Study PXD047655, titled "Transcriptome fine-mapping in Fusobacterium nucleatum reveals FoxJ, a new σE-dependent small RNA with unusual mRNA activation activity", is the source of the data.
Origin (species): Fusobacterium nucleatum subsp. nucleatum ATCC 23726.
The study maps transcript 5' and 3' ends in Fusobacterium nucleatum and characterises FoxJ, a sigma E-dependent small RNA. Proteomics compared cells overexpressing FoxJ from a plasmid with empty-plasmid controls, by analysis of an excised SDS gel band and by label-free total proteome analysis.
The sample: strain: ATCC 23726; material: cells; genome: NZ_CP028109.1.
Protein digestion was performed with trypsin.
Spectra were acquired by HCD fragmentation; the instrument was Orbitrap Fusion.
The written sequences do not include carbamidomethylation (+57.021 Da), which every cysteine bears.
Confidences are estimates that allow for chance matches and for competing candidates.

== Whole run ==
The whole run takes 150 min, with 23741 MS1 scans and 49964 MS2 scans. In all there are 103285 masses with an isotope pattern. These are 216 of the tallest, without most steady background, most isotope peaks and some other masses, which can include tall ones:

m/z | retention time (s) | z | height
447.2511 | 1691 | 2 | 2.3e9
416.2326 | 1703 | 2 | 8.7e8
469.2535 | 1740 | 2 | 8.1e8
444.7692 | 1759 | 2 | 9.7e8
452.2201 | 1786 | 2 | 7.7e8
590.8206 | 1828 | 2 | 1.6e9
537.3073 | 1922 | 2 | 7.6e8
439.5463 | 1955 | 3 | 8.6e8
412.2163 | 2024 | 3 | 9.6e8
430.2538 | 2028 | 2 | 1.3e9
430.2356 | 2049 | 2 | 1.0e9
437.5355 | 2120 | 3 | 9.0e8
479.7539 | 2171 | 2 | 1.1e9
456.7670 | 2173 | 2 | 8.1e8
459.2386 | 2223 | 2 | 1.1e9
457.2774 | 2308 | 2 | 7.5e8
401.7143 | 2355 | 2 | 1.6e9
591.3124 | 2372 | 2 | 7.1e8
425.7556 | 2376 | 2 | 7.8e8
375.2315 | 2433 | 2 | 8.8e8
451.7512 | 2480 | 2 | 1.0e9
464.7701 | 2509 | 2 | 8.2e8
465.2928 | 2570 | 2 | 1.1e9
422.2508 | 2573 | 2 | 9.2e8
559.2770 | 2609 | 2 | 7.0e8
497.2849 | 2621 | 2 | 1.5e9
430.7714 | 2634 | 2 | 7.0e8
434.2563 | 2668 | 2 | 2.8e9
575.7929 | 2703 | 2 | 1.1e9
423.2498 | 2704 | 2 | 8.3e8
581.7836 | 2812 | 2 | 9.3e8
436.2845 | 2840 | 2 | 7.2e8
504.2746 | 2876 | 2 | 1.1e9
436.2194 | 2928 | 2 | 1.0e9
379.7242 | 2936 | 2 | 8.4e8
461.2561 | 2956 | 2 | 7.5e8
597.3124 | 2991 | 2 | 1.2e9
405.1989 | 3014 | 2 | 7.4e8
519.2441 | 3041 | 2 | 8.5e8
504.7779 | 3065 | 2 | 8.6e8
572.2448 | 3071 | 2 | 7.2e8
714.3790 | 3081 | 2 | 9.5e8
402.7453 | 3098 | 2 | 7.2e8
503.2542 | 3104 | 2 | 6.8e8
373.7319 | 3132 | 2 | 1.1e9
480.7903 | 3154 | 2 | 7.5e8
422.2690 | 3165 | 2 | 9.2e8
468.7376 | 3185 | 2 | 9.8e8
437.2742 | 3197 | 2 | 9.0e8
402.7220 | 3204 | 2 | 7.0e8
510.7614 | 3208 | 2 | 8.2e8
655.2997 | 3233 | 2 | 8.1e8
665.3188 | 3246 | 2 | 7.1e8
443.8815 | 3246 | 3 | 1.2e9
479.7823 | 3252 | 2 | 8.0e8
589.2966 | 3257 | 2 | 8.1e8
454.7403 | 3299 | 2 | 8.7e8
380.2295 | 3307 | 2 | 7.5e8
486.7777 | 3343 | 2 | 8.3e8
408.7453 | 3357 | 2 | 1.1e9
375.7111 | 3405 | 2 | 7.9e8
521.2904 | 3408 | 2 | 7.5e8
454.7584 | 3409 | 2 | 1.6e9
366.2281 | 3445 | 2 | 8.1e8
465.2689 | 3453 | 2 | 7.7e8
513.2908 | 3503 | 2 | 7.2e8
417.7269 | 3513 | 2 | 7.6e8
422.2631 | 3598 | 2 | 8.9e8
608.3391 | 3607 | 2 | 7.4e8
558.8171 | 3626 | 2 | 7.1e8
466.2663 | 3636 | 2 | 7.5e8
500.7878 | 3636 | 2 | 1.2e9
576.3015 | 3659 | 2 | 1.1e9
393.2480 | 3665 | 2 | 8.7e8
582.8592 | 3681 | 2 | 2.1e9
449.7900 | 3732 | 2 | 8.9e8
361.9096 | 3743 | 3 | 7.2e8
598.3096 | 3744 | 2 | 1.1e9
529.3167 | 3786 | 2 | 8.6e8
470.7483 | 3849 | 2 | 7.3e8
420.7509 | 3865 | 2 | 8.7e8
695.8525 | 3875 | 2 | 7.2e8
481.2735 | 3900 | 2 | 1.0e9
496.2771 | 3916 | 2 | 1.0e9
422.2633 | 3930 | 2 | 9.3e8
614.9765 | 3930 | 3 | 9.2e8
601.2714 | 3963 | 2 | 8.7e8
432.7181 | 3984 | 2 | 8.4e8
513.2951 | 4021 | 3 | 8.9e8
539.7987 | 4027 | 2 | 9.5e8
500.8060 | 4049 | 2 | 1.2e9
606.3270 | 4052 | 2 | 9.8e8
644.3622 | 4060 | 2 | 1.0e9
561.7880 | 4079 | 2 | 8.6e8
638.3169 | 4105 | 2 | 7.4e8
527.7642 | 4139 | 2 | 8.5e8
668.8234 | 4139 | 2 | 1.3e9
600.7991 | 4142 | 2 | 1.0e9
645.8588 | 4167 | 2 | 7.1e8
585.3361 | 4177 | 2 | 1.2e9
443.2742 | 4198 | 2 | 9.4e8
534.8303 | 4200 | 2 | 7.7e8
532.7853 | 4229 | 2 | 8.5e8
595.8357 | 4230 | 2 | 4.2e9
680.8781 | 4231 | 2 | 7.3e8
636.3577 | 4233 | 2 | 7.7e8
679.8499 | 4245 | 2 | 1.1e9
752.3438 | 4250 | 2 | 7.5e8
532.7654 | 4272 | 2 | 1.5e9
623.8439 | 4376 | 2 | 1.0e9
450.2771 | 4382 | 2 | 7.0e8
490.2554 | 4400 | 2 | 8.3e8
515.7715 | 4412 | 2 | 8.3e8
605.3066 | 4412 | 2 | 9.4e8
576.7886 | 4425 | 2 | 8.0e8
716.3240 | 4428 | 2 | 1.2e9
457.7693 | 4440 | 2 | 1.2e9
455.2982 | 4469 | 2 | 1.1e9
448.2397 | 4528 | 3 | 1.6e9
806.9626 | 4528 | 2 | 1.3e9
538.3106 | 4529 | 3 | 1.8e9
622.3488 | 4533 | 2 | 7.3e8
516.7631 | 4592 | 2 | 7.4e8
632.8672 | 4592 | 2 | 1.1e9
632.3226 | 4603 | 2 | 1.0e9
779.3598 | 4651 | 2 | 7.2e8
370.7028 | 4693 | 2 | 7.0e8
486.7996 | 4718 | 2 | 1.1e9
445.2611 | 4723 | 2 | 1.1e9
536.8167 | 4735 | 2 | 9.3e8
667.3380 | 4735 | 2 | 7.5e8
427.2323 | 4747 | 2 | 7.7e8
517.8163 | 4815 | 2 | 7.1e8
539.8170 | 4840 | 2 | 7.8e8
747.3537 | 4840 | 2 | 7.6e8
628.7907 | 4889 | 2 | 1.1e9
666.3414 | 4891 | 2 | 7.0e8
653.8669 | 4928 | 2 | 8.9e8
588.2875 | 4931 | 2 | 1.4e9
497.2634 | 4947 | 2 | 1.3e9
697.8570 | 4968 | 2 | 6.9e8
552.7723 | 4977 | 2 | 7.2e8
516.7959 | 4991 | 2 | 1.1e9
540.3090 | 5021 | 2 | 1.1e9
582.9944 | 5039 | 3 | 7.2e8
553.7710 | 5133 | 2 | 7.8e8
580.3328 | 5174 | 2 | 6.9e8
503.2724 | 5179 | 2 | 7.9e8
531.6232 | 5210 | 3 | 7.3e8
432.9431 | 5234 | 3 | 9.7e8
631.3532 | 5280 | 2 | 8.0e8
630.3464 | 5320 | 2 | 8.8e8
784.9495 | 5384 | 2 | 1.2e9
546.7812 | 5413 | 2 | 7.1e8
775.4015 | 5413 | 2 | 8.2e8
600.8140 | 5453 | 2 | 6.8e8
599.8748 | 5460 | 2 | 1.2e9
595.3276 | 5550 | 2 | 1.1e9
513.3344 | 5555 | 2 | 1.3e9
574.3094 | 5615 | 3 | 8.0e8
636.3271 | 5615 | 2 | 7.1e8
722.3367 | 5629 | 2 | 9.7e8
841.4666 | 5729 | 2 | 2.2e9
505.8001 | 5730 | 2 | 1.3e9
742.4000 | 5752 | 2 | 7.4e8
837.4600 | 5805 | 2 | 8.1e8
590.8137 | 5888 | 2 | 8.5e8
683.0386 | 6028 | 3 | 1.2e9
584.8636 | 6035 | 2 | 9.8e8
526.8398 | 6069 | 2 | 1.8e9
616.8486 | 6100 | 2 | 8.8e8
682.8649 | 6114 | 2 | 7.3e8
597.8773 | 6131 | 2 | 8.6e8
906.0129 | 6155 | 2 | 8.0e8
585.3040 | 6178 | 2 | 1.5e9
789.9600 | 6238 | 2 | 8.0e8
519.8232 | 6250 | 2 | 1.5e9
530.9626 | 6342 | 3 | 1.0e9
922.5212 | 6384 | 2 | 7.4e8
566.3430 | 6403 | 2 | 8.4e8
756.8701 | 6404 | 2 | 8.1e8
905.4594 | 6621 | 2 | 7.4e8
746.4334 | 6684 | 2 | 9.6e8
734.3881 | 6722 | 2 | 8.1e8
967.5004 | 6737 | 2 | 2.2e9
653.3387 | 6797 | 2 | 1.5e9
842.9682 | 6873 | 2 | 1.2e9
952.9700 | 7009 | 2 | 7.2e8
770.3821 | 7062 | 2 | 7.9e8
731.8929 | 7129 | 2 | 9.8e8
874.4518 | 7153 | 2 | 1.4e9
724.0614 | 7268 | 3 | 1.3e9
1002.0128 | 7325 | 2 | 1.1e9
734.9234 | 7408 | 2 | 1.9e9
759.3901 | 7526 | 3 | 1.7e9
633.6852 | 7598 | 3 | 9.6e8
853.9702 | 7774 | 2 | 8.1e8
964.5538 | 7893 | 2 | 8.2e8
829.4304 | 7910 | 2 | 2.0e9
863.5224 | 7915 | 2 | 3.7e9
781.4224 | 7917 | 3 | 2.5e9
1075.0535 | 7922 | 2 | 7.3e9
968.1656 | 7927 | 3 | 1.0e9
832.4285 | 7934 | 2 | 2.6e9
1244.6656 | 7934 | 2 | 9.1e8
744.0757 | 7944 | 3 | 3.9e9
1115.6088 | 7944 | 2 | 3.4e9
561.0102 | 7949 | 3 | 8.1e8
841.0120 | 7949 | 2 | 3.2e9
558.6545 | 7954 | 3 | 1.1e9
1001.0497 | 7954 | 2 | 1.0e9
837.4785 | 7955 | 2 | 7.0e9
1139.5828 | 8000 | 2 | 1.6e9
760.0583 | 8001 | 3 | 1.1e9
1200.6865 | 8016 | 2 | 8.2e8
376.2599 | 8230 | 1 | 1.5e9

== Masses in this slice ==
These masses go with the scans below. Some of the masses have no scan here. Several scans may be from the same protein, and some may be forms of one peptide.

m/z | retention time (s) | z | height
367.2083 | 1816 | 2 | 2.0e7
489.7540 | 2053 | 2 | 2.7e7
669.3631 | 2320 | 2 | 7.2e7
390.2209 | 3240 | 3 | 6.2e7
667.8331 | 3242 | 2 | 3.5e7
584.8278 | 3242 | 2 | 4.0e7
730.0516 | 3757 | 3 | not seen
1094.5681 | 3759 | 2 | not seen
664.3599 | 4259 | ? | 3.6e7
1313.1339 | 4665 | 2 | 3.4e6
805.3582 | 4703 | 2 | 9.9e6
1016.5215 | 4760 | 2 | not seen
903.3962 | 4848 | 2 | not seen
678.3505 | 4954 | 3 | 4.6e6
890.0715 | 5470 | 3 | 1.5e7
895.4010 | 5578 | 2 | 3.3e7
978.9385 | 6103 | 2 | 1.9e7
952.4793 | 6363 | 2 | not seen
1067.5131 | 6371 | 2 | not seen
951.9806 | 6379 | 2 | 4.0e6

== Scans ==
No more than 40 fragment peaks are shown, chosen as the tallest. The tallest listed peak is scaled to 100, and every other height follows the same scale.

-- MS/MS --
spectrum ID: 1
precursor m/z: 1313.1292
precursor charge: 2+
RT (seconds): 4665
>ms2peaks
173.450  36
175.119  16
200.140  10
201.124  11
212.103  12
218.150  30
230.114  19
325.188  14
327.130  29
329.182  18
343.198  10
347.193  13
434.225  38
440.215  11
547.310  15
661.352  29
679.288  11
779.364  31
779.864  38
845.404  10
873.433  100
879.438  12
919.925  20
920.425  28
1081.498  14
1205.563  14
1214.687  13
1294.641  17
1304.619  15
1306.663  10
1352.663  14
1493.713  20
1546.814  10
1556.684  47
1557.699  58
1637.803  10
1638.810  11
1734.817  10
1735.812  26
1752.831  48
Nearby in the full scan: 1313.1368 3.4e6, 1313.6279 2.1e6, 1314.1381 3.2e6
Leading candidate: QTLFTTTDRTELTEDPDNLSEAK (confidence 0.90)
Source protein: Peptidase S8/S53 domain-containing protein (HMPREF0397_0469, D5RB84)
Assignments:
| m/z | ion |
|---|---|
| 200.140 | y2-H2O+ |
| 201.124 | y2-NH3+ |
| 212.103 | b2-H2O+ |
| 218.150 | y2+ |
| 230.114 | b2+ |
| 325.188 | b3-H2O+ |
| 327.130 | int. PDN |
| 329.182 | y3-H2O+ |
| 343.198 | b3+ |
| 347.193 | y3+ |
| 434.225 | y4+ |
| 440.215 | int. PDNL |
| 547.310 | y5+ |
| 661.352 | y6+ |
| 873.433 | y8+ |
| 1304.619 | precursor-NH3++ |
| 1637.803 | b14+ |
| 1638.810 | b14+ 13C |
| 1734.817 | b15-H2O+ |
| 1735.812 | b15-NH3+ |
| 1752.831 | b15+ |

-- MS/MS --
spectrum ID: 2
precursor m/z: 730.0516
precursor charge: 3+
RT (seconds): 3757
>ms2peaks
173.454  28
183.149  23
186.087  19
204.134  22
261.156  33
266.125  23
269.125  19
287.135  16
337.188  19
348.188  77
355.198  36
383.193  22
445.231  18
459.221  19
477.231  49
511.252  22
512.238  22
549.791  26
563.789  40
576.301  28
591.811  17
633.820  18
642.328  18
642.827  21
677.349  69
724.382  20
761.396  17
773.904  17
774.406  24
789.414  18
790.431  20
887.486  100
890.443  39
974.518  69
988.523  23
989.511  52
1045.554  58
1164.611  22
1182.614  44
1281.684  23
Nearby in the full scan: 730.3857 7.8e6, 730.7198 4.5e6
Leading candidate: QGTLEIHQVHASPITVESGGK (confidence 0.99)
Source protein: Peptidase S8/S53 domain-containing protein (HMPREF0397_0469, D5RB84)
Assignments:
| m/z | ion |
|---|---|
| 186.087 | b2+ |
| 204.134 | y2+ |
| 261.156 | y3+ |
| 266.125 | int. HQ |
| 269.125 | b3-H2O+ |
| 287.135 | b3+ |
| 348.188 | y4+ |
| 383.193 | b4-NH3+ |
| 445.231 | b8-H2O++ |
| 459.221 | y5-H2O+ |
| 477.231 | y5+ |
| 511.252 | b5-H2O+ |
| 512.238 | b5-NH3+ |
| 563.789 | b10-NH3++ |
| 576.301 | y6+ |
| 591.811 | y12++ |
| 642.328 | b12-H2O++ |
| 642.827 | b12-NH3++ |
| 677.349 | y7+ |
| 724.382 | precursor-NH3+++ |
| 761.396 | b7-H2O+ |
| 773.904 | y15++ |
| 774.406 | y15++ 13C |
| 790.431 | y8+ |
| 887.486 | y9+ |
| 890.443 | b8-NH3+ |
| 974.518 | y10+ |
| 988.523 | b9-H2O+ |
| 989.511 | b9-NH3+ |
| 1045.554 | y11+ |
| 1164.611 | y12-H2O+ |
| 1182.614 | y12+ |
| 1281.684 | y13+ |

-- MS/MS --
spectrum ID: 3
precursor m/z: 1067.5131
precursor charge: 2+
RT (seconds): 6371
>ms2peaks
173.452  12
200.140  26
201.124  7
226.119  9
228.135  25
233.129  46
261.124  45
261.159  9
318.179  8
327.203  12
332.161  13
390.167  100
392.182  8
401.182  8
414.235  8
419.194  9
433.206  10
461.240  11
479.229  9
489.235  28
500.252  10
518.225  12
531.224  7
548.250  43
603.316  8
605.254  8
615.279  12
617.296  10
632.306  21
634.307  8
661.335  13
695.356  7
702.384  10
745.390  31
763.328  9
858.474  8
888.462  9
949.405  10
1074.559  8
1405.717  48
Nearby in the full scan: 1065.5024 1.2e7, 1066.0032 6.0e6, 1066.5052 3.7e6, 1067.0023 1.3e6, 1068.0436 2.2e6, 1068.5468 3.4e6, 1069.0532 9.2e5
Leading candidate: NLVQNEGGLFIWSAGN[Deamidated]DGNK (confidence 0.85)
Source protein: Peptidase S8/S53 domain-containing protein (HMPREF0397_0469, D5RB84)
Assignments:
| m/z | ion |
|---|---|
| 200.140 | a2+ |
| 228.135 | b2+ |
| 261.159 | y2+ |
| 318.179 | y3+ |
| 327.203 | b3+ |
| 433.206 | y4+ |
| 605.254 | y6+ |
| 763.328 | y8+ |
| 949.405 | y9+ |

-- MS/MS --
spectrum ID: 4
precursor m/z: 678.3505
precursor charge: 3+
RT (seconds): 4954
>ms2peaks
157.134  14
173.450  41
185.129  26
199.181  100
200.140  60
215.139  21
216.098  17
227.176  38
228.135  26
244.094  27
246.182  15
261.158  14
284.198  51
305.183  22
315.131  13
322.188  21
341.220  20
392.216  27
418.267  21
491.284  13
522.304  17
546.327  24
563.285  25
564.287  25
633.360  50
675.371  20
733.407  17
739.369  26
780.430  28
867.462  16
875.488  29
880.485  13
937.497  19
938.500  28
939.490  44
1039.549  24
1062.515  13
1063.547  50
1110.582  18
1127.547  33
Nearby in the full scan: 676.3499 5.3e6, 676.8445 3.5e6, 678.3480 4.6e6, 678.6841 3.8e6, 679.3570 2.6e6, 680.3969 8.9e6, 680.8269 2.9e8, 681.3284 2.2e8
Leading candidate: SGLGTLHLTGNN[Deamidated]SFSGGSVVK (confidence 0.35); or SGLGTLHLTGN[Deamidated]NSFSGGSVVK (confidence 0.30); or SGLGTLHLTGNNSFSGGSVVK picked at isotope +1 (confidence 0.10)
Source protein: Peptidase S8/S53 domain-containing protein (HMPREF0397_0469, D5RB84), if the peptide is right
Assignments, assuming the first:
| m/z | ion |
|---|---|
| 246.182 | y2+ |
| 546.327 | y6+ |
| 633.360 | y7+ |
| 780.430 | y8+ |
| 867.462 | y9+ |
| 880.485 | b9+ |

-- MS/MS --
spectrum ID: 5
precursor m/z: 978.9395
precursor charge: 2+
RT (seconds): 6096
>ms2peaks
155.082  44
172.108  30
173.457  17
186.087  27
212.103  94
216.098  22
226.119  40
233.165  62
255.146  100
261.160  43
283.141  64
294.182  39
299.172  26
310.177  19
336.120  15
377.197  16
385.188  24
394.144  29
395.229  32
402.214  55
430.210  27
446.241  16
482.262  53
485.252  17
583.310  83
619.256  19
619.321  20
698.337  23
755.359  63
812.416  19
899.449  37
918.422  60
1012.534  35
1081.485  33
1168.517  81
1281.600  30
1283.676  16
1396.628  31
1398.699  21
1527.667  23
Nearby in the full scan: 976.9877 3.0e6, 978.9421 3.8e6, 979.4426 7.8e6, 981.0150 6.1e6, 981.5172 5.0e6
Leading candidate: GPGAFMDISYYGDTSTFK (confidence 0.99)
Source protein: Peptidase S8/S53 domain-containing protein (HMPREF0397_0469, D5RB84)
Assignments:
| m/z | ion |
|---|---|
| 155.082 | b2+ |
| 212.103 | b3+ |
| 226.119 | int. PGA |
| 255.146 | a4+ |
| 283.141 | b4+ |
| 294.182 | y2+ |
| 336.120 | int. YGD |
| 394.144 | int. FMD |
| 395.229 | y3+ |
| 402.214 | a5+ |
| 430.210 | b5+ |
| 482.262 | y4+ |
| 583.310 | y5+ |
| 619.256 | int. PGAFMD |
| 698.337 | y6+ |
| 755.359 | y7+ |
| 918.422 | y8+ |
| 1081.485 | y9+ |
| 1168.517 | y10+ |
| 1281.600 | y11+ |
| 1396.628 | y12+ |
| 1527.667 | y13+ |

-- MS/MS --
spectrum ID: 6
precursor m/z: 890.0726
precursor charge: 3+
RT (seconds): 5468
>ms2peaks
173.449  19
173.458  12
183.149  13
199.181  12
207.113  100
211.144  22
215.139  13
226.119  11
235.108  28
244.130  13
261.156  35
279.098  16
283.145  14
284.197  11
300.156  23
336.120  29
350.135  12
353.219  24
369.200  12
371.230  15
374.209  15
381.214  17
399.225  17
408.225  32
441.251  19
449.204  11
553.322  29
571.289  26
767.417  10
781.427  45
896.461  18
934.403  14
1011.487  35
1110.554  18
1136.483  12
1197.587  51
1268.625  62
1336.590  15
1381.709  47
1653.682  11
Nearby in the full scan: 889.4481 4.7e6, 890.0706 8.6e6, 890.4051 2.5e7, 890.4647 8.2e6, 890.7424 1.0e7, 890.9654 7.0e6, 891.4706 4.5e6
Leading candidate: AYDDSSLAQYRNEGDAMPLYFNK (confidence 0.90)
Source protein: Peptidase S8/S53 domain-containing protein (HMPREF0397_0469, D5RB84)
Assignments:
| m/z | ion |
|---|---|
| 207.113 | a2+ |
| 235.108 | b2+ |
| 244.130 | y2-NH3+ |
| 261.156 | y2+ |
| 350.135 | b3+ |
| 374.209 | int. PLY |
| 408.225 | y3+ |
| 571.289 | y4+ |
| 781.427 | y6+ |

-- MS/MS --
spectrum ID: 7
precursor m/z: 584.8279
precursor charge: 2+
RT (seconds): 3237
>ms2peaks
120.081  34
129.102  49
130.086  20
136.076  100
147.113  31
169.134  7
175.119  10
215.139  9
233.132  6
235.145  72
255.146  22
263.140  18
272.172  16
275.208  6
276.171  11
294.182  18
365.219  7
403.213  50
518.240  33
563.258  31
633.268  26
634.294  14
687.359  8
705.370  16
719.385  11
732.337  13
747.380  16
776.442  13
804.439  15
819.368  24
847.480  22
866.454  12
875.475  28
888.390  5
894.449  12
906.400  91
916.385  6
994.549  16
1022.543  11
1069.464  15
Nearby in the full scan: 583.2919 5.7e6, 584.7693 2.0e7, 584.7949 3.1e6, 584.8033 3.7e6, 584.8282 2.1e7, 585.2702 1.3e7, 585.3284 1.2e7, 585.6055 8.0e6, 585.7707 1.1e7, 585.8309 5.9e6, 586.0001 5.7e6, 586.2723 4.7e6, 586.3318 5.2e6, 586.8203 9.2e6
Leading candidate: IRNYGTVAFK (confidence 0.90)
Source protein: Peptidase S8/S53 domain-containing protein (HMPREF0397_0469, D5RB84)
Assignments:
| m/z | ion |
|---|---|
| 120.081 | immonium F |
| 129.102 | y1-H2O+ |
| 130.086 | y1-NH3+ |
| 136.076 | immonium Y |
| 147.113 | y1+ |
| 276.171 | y2-H2O+ |
| 294.182 | y2+ |
| 365.219 | y3+ |
| 687.359 | b6-H2O+ |
| 705.370 | b6+ |
| 776.442 | a7+ |
| 804.439 | b7+ |
| 847.480 | a8+ |
| 875.475 | b8+ |
| 994.549 | a9+ |
| 1022.543 | b9+ |

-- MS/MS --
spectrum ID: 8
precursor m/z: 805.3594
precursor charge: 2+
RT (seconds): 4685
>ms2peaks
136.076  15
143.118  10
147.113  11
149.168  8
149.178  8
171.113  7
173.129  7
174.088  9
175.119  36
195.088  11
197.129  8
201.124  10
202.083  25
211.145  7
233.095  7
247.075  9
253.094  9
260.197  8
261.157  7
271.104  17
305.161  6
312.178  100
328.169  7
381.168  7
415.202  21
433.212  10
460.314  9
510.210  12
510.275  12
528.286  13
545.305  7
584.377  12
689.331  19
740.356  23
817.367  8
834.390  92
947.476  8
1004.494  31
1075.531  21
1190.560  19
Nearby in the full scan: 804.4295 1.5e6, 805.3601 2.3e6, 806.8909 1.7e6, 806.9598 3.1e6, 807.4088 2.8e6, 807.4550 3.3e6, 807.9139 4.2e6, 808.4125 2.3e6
Leading candidate: NSSMDAGLPYFDHR (confidence 0.99)
Source protein: Peptidase S8/S53 domain-containing protein (HMPREF0397_0469, D5RB84)
Assignments:
| m/z | ion |
|---|---|
| 136.076 | immonium Y |
| 143.118 | int. GL-CO |
| 171.113 | int. GL |
| 174.088 | a2+ |
| 175.119 | y1+ |
| 202.083 | b2+ |
| 211.145 | int. LP |
| 247.075 | int. MD |
| 253.094 | int. DH |
| 271.104 | b3-H2O+ |
| 312.178 | y2+ |
| 817.367 | y6-NH3+ |
| 834.390 | y6+ |
| 947.476 | y7+ |
| 1004.494 | y8+ |
| 1075.531 | y9+ |
| 1190.560 | y10+ |

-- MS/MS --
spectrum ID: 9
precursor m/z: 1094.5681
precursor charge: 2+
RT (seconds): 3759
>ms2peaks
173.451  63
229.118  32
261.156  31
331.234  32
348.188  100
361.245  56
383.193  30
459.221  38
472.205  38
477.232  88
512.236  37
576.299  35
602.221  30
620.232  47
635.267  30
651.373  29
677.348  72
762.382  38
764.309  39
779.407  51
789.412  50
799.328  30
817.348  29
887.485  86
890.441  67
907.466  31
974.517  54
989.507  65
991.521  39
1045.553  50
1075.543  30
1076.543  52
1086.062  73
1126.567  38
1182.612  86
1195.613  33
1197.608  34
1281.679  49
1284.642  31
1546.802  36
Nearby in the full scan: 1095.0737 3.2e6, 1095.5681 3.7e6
The same neutral mass as scan 2, at another charge and at about the same time. Recurring here: scan 2's y5+, y6+, y7+, y9+, y10+, y11+, y12+ and y13+.
Leading candidate: QGTLEIHQVHASPITVESGGK (confidence 0.99)
Source protein: Peptidase S8/S53 domain-containing protein (HMPREF0397_0469, D5RB84)
Assignments:
| m/z | ion |
|---|---|
| 229.118 | int. VE |
| 261.156 | y3+ |
| 348.188 | y4+ |
| 383.193 | b4-NH3+ |
| 459.221 | y5-H2O+ |
| 477.232 | y5+ |
| 512.236 | b5-NH3+ |
| 576.299 | y6+ |
| 677.348 | y7+ |
| 762.382 | b7-NH3+ |
| 779.407 | b7+ |
| 887.485 | y9+ |
| 890.441 | b8-NH3+ |
| 907.466 | b8+ |
| 974.517 | y10+ |
| 989.507 | b9-NH3+ |
| 1045.553 | y11+ |
| 1086.062 | precursor-NH3++ |
| 1126.567 | b10-NH3+ |
| 1182.612 | y12+ |
| 1197.608 | b11-NH3+ |
| 1281.679 | y13+ |
| 1284.642 | b12-NH3+ |
| 1546.802 | y15+ |

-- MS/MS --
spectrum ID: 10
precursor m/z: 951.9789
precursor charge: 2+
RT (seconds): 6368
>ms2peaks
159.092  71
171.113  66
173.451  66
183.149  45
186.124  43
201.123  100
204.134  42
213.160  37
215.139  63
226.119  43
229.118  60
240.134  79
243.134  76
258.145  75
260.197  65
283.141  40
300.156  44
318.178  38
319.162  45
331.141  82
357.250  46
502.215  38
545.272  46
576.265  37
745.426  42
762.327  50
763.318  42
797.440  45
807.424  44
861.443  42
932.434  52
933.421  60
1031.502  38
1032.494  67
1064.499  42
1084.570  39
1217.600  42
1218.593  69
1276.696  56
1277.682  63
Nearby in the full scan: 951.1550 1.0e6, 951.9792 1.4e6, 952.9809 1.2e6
Leading candidate: LESGWISVVGIADEENGK (confidence 0.90)
Source protein: Peptidase S8/S53 domain-containing protein (HMPREF0397_0469, D5RB84)
Assignments:
| m/z | ion |
|---|---|
| 159.092 | immonium W |
| 186.124 | y2-H2O+ |
| 204.134 | y2+ |
| 215.139 | a2+ |
| 243.134 | b2+ |
| 300.156 | int. IAD |
| 318.178 | y3+ |
| 331.141 | int. SGW |
| 576.265 | y5+ |
| 762.327 | y7+ |
| 932.434 | y9+ |
| 1031.502 | y10+ |
| 1217.600 | y12+ |

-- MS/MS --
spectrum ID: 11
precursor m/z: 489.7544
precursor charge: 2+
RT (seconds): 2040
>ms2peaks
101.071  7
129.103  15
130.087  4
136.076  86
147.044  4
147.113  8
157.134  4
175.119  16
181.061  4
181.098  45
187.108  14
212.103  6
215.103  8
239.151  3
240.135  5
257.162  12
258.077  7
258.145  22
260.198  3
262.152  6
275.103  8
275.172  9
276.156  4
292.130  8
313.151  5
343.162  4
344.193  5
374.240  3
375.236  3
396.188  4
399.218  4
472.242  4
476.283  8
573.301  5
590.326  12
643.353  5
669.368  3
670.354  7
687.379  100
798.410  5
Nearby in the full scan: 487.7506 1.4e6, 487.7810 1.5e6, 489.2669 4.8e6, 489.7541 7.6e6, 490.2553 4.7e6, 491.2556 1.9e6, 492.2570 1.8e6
Leading candidate: YQPNTTVR (confidence 0.99)
Source protein: Peptidase S8/S53 domain-containing protein (HMPREF0397_0469, D5RB84)
Assignments:
| m/z | ion |
|---|---|
| 101.071 | immonium Q |
| 136.076 | immonium Y |
| 175.119 | y1+ |
| 212.103 | int. PN |
| 257.162 | y2-NH3+ |
| 275.103 | b2-NH3+ |
| 292.130 | b2+ |
| 313.151 | int. PNT |
| 344.193 | y6++ |
| 375.236 | y3+ |
| 399.218 | y7-H2O++ |
| 476.283 | y4+ |
| 573.301 | y5-NH3+ |
| 590.326 | y5+ |
| 669.368 | y6-H2O+ |
| 670.354 | y6-NH3+ |
| 687.379 | y6+ |
| 798.410 | y7-NH3+ |

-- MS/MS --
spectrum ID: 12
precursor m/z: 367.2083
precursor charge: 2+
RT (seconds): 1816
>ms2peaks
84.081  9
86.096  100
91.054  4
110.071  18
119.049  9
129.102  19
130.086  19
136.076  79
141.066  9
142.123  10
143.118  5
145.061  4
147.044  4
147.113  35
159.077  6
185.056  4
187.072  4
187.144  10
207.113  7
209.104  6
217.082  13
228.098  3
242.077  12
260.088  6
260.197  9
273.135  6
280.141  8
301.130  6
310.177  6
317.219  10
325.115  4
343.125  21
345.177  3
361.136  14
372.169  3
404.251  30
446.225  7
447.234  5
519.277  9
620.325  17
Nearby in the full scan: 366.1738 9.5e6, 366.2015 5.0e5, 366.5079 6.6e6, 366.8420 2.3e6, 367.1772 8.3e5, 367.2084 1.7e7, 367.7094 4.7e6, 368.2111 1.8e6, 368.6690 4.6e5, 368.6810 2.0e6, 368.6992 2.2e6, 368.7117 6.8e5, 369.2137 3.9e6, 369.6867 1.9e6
Leading candidate: ITDSGIK (confidence 0.50); or ITDSGLK (confidence 0.50)
Leucine and isoleucine cannot be told apart here.
Source protein: Peptidase S8/S53 domain-containing protein (HMPREF0397_0469, D5RB84)
Assignments, assuming the first:
| m/z | ion |
|---|---|
| 84.081 | immonium K-NH3 |
| 86.096 | immonium L/I |
| 129.102 | y1-H2O+ |
| 130.086 | y1-NH3+ |
| 145.061 | int. SG |
| 147.113 | y1+ |
| 187.144 | a2+ |
| 217.082 | int. TD |
| 242.077 | int. DSG-H2O |
| 260.088 | int. DSG |
| 260.197 | y2+ |
| 317.219 | y3+ |
| 361.136 | int. TDSG |
| 404.251 | y4+ |
| 519.277 | y5+ |
| 620.325 | y6+ |

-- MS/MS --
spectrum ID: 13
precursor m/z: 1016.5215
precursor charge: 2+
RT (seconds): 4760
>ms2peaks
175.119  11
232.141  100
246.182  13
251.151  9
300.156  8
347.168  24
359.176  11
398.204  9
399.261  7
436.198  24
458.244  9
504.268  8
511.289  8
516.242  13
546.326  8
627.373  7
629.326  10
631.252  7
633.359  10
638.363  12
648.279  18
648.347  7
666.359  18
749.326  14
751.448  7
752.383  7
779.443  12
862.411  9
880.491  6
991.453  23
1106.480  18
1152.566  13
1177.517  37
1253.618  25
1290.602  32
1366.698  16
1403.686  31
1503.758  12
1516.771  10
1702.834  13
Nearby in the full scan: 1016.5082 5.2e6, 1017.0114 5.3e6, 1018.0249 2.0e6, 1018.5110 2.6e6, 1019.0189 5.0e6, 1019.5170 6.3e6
Leading candidate: SGLGTLHLTGNNSFSGGSVVK (confidence 0.90)
Source protein: Peptidase S8/S53 domain-containing protein (HMPREF0397_0469, D5RB84)
Assignments:
| m/z | ion |
|---|---|
| 246.182 | y2+ |
| 398.204 | b5-H2O+ |
| 511.289 | b6-H2O+ |
| 546.326 | y6+ |
| 633.359 | y7+ |
| 638.363 | a7+ |
| 648.347 | b7-H2O+ |
| 666.359 | b7+ |
| 751.448 | a8+ |
| 752.383 | y15++ |
| 779.443 | b8+ |
| 880.491 | b9+ |
| 1152.566 | y12+ |
| 1253.618 | y13+ |
| 1366.698 | y14+ |
| 1503.758 | y15+ |
Probable co-eluting peptide: NSKGEILLADEITPDTCR, charge 2, m/z 1016.51; its peaks: y1+ 175.119, y3+ 436.198, b5+ 516.242, b6+ 629.326, y5+ 648.279, y6+ 749.326, y7+ 862.411, y8+ 991.453, y9+ 1106.480, y10+ 1177.517, y11+ 1290.602, y12+ 1403.686, y13+ 1516.771, y15+ 1702.834

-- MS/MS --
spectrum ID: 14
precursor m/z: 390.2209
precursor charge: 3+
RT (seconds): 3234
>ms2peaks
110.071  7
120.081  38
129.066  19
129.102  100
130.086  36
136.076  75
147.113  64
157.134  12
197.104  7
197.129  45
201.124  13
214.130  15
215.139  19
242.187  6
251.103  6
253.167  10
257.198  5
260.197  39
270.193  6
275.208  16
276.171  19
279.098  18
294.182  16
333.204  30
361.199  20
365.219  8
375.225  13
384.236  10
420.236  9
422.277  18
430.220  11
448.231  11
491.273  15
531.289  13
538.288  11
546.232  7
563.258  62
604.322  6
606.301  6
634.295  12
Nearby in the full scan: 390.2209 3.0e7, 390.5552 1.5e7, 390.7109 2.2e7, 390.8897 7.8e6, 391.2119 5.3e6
Same neutral mass as scan 7, at another charge and at about the same time. Recurring here: scan 7's y1+, y2+ and y3+.
Leading candidate: IRNYGTVAFK (confidence 0.99)
Source protein: Peptidase S8/S53 domain-containing protein (HMPREF0397_0469, D5RB84)
Assignments:
| m/z | ion |
|---|---|
| 120.081 | immonium F |
| 129.102 | y1-H2O+ |
| 130.086 | y1-NH3+ |
| 136.076 | immonium Y |
| 147.113 | y1+ |
| 253.167 | b2-NH3+ |
| 270.193 | b2+ |
| 276.171 | y2-H2O+ |
| 294.182 | y2+ |
| 365.219 | y3+ |
| 384.236 | b3+ |
| 604.322 | b5+ |

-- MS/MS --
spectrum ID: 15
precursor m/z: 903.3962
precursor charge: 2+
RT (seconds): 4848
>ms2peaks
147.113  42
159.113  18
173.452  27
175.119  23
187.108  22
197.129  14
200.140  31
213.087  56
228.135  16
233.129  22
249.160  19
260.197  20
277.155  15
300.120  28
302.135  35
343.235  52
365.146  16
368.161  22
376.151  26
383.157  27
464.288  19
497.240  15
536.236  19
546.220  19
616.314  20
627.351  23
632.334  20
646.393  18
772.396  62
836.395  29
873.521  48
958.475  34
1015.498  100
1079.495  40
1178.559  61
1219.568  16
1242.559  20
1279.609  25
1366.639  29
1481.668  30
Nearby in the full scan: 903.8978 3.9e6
Leading candidate: YPDSTYGWGM[Oxidation]LNTER (confidence 0.90)
Source protein: Peptidase S8/S53 domain-containing protein (HMPREF0397_0469, D5RB84)
Assignments:
| m/z | ion |
|---|---|
| 175.119 | y1+ |
| 233.129 | a2+ |
| 376.151 | b3+ |
| 546.220 | b5-H2O+ |
| 632.334 | y5+ |
| 772.396 | y7-CH4SO+ |
| 836.395 | y7+ |
| 958.475 | y8-CH4SO+ |
| 1015.498 | y9-CH4SO+ |
| 1079.495 | y9+ |
| 1178.559 | y10-CH4SO+ |
| 1242.559 | y10+ |
| 1279.609 | y11-CH4SO+ |
| 1366.639 | y12-CH4SO+ |
| 1481.668 | y13-CH4SO+ |

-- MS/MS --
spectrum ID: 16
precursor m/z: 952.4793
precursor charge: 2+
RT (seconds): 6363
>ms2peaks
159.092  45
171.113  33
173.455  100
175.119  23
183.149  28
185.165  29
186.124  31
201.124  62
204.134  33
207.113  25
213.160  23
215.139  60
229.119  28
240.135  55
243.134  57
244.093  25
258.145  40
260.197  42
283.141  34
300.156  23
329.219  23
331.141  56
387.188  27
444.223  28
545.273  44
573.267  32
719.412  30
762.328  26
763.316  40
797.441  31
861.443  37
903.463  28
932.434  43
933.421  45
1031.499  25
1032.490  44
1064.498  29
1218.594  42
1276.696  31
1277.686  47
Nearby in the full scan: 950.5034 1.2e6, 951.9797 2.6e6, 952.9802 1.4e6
Compared with scan 10, this peptide measures about 1.00 Da heavier. The peaks in common include scan 10's b2+ and y2+. Shifted by that mass: that scan's y7+ to 763.316, y9+ to 933.421, y10+ to 1032.490, y12+ to 1218.594.
Leading candidate: LESGWISVVGIADEEN[Deamidated]GK (confidence 0.75); or LESGWISVVGIADEENGK picked at isotope +1 (confidence 0.10)
Deamidation and a 13C precursor both add about 1 Da.
Source protein: Peptidase S8/S53 domain-containing protein (HMPREF0397_0469, D5RB84)
Assignments, assuming the first:
| m/z | ion |
|---|---|
| 159.092 | immonium W |
| 186.124 | y2-H2O+ |
| 204.134 | y2+ |
| 215.139 | a2+ |
| 243.134 | b2+ |
| 300.156 | int. IAD |
| 331.141 | int. SGW |
| 387.188 | b4+ |
| 444.223 | int. SGWI |
| 545.273 | a5+ |
| 573.267 | b5+ |
| 763.316 | y7+ |
| 933.421 | y9+ |
| 1032.490 | y10+ |
| 1218.594 | y12+ |

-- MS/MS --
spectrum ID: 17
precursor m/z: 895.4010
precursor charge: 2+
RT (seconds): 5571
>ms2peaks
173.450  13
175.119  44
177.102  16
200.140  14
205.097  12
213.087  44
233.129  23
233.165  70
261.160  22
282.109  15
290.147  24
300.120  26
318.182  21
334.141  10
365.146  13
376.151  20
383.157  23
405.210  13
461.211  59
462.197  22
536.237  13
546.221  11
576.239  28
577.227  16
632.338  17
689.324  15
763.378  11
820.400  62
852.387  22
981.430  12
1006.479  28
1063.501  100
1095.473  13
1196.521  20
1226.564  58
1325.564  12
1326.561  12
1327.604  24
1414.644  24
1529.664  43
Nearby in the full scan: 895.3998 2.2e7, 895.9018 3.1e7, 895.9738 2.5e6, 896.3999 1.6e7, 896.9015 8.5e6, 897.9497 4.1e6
Compared with scan 15, this peptide measures about 15.99 Da lighter. Recurring here: scan 15's b3+, y1+ and y5+. Moved by the same mass: that scan's y7+ to 820.400, y9+ to 1063.501, y10+ to 1226.564.
Leading candidate: YPDSTYGWGMLNTER (confidence 0.99)
Source protein: Peptidase S8/S53 domain-containing protein (HMPREF0397_0469, D5RB84)
Assignments:
| m/z | ion |
|---|---|
| 175.119 | y1+ |
| 213.087 | int. PD |
| 233.129 | a2+ |
| 282.109 | int. PDS-H2O |
| 300.120 | int. PDS |
| 376.151 | b3+ |
| 405.210 | y3+ |
| 546.221 | b5-H2O+ |
| 632.338 | y5+ |
| 763.378 | y6+ |
| 820.400 | y7+ |
| 1006.479 | y8+ |
| 1063.501 | y9+ |
| 1226.564 | y10+ |
| 1327.604 | y11+ |
| 1414.644 | y12+ |
| 1529.664 | y13+ |

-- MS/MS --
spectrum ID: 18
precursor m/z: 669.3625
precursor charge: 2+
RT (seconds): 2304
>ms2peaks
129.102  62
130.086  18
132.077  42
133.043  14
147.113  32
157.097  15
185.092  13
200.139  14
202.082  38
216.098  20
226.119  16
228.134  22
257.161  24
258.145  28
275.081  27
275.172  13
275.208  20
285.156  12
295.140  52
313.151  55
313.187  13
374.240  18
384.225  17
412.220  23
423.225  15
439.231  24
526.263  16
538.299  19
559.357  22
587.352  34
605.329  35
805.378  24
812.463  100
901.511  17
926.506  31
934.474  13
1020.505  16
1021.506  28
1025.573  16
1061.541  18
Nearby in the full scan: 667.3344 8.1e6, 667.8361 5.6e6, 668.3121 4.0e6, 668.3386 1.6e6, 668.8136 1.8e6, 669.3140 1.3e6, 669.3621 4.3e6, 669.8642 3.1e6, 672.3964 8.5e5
Leading candidate: none found

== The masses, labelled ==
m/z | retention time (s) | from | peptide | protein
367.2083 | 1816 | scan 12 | ITDSGIK (I or L uncertain) | Peptidase S8/S53 domain-containing protein (D5RB84)
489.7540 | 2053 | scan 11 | YQPNTTVR | Peptidase S8/S53 domain-containing protein (D5RB84)
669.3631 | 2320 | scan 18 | not assigned | -
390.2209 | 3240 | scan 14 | IRNYGTVAFK | Peptidase S8/S53 domain-containing protein (D5RB84)
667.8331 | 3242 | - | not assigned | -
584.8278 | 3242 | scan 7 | IRNYGTVAFK | Peptidase S8/S53 domain-containing protein (D5RB84)
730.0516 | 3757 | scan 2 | QGTLEIHQVHASPITVESGGK | Peptidase S8/S53 domain-containing protein (D5RB84)
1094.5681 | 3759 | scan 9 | QGTLEIHQVHASPITVESGGK | Peptidase S8/S53 domain-containing protein (D5RB84)
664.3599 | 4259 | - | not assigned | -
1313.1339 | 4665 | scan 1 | QTLFTTTDRTELTEDPDNLSEAK | Peptidase S8/S53 domain-containing protein (D5RB84)
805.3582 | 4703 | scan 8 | NSSMDAGLPYFDHR | Peptidase S8/S53 domain-containing protein (D5RB84)
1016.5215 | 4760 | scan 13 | SGLGTLHLTGNNSFSGGSVVK | Peptidase S8/S53 domain-containing protein (D5RB84)
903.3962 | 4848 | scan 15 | YPDSTYGWGM[Oxidation]LNTER | Peptidase S8/S53 domain-containing protein (D5RB84)
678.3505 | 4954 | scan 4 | SGLGTLHLTGNN[Deamidated]SFSGGSVVK (only a guess) | Peptidase S8/S53 domain-containing protein (D5RB84), if the peptide is right
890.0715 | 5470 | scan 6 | AYDDSSLAQYRNEGDAMPLYFNK | Peptidase S8/S53 domain-containing protein (D5RB84)
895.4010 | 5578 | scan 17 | YPDSTYGWGMLNTER | Peptidase S8/S53 domain-containing protein (D5RB84)
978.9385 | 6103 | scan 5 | GPGAFMDISYYGDTSTFK | Peptidase S8/S53 domain-containing protein (D5RB84)
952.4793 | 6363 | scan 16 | LESGWISVVGIADEEN[Deamidated]GK (uncertain) | Peptidase S8/S53 domain-containing protein (D5RB84)
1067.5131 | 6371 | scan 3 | NLVQNEGGLFIWSAGN[Deamidated]DGNK | Peptidase S8/S53 domain-containing protein (D5RB84)
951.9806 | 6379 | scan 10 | LESGWISVVGIADEENGK | Peptidase S8/S53 domain-containing protein (D5RB84)

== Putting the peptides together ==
- Scans 1, 2, 3, 5, 6, 7, 8, 9, 10, 11, 12, 13, 14, 15, 16 and 17: 12 peptides of Peptidase S8/S53 domain-containing protein (HMPREF0397_0469, D5RB84). These scans cover residues 288-310, 327-378, 452-474, 481-495, 499-516, 538-579, 606-622 and 656-663 of its 700 residues. Scan 4 may belong here too.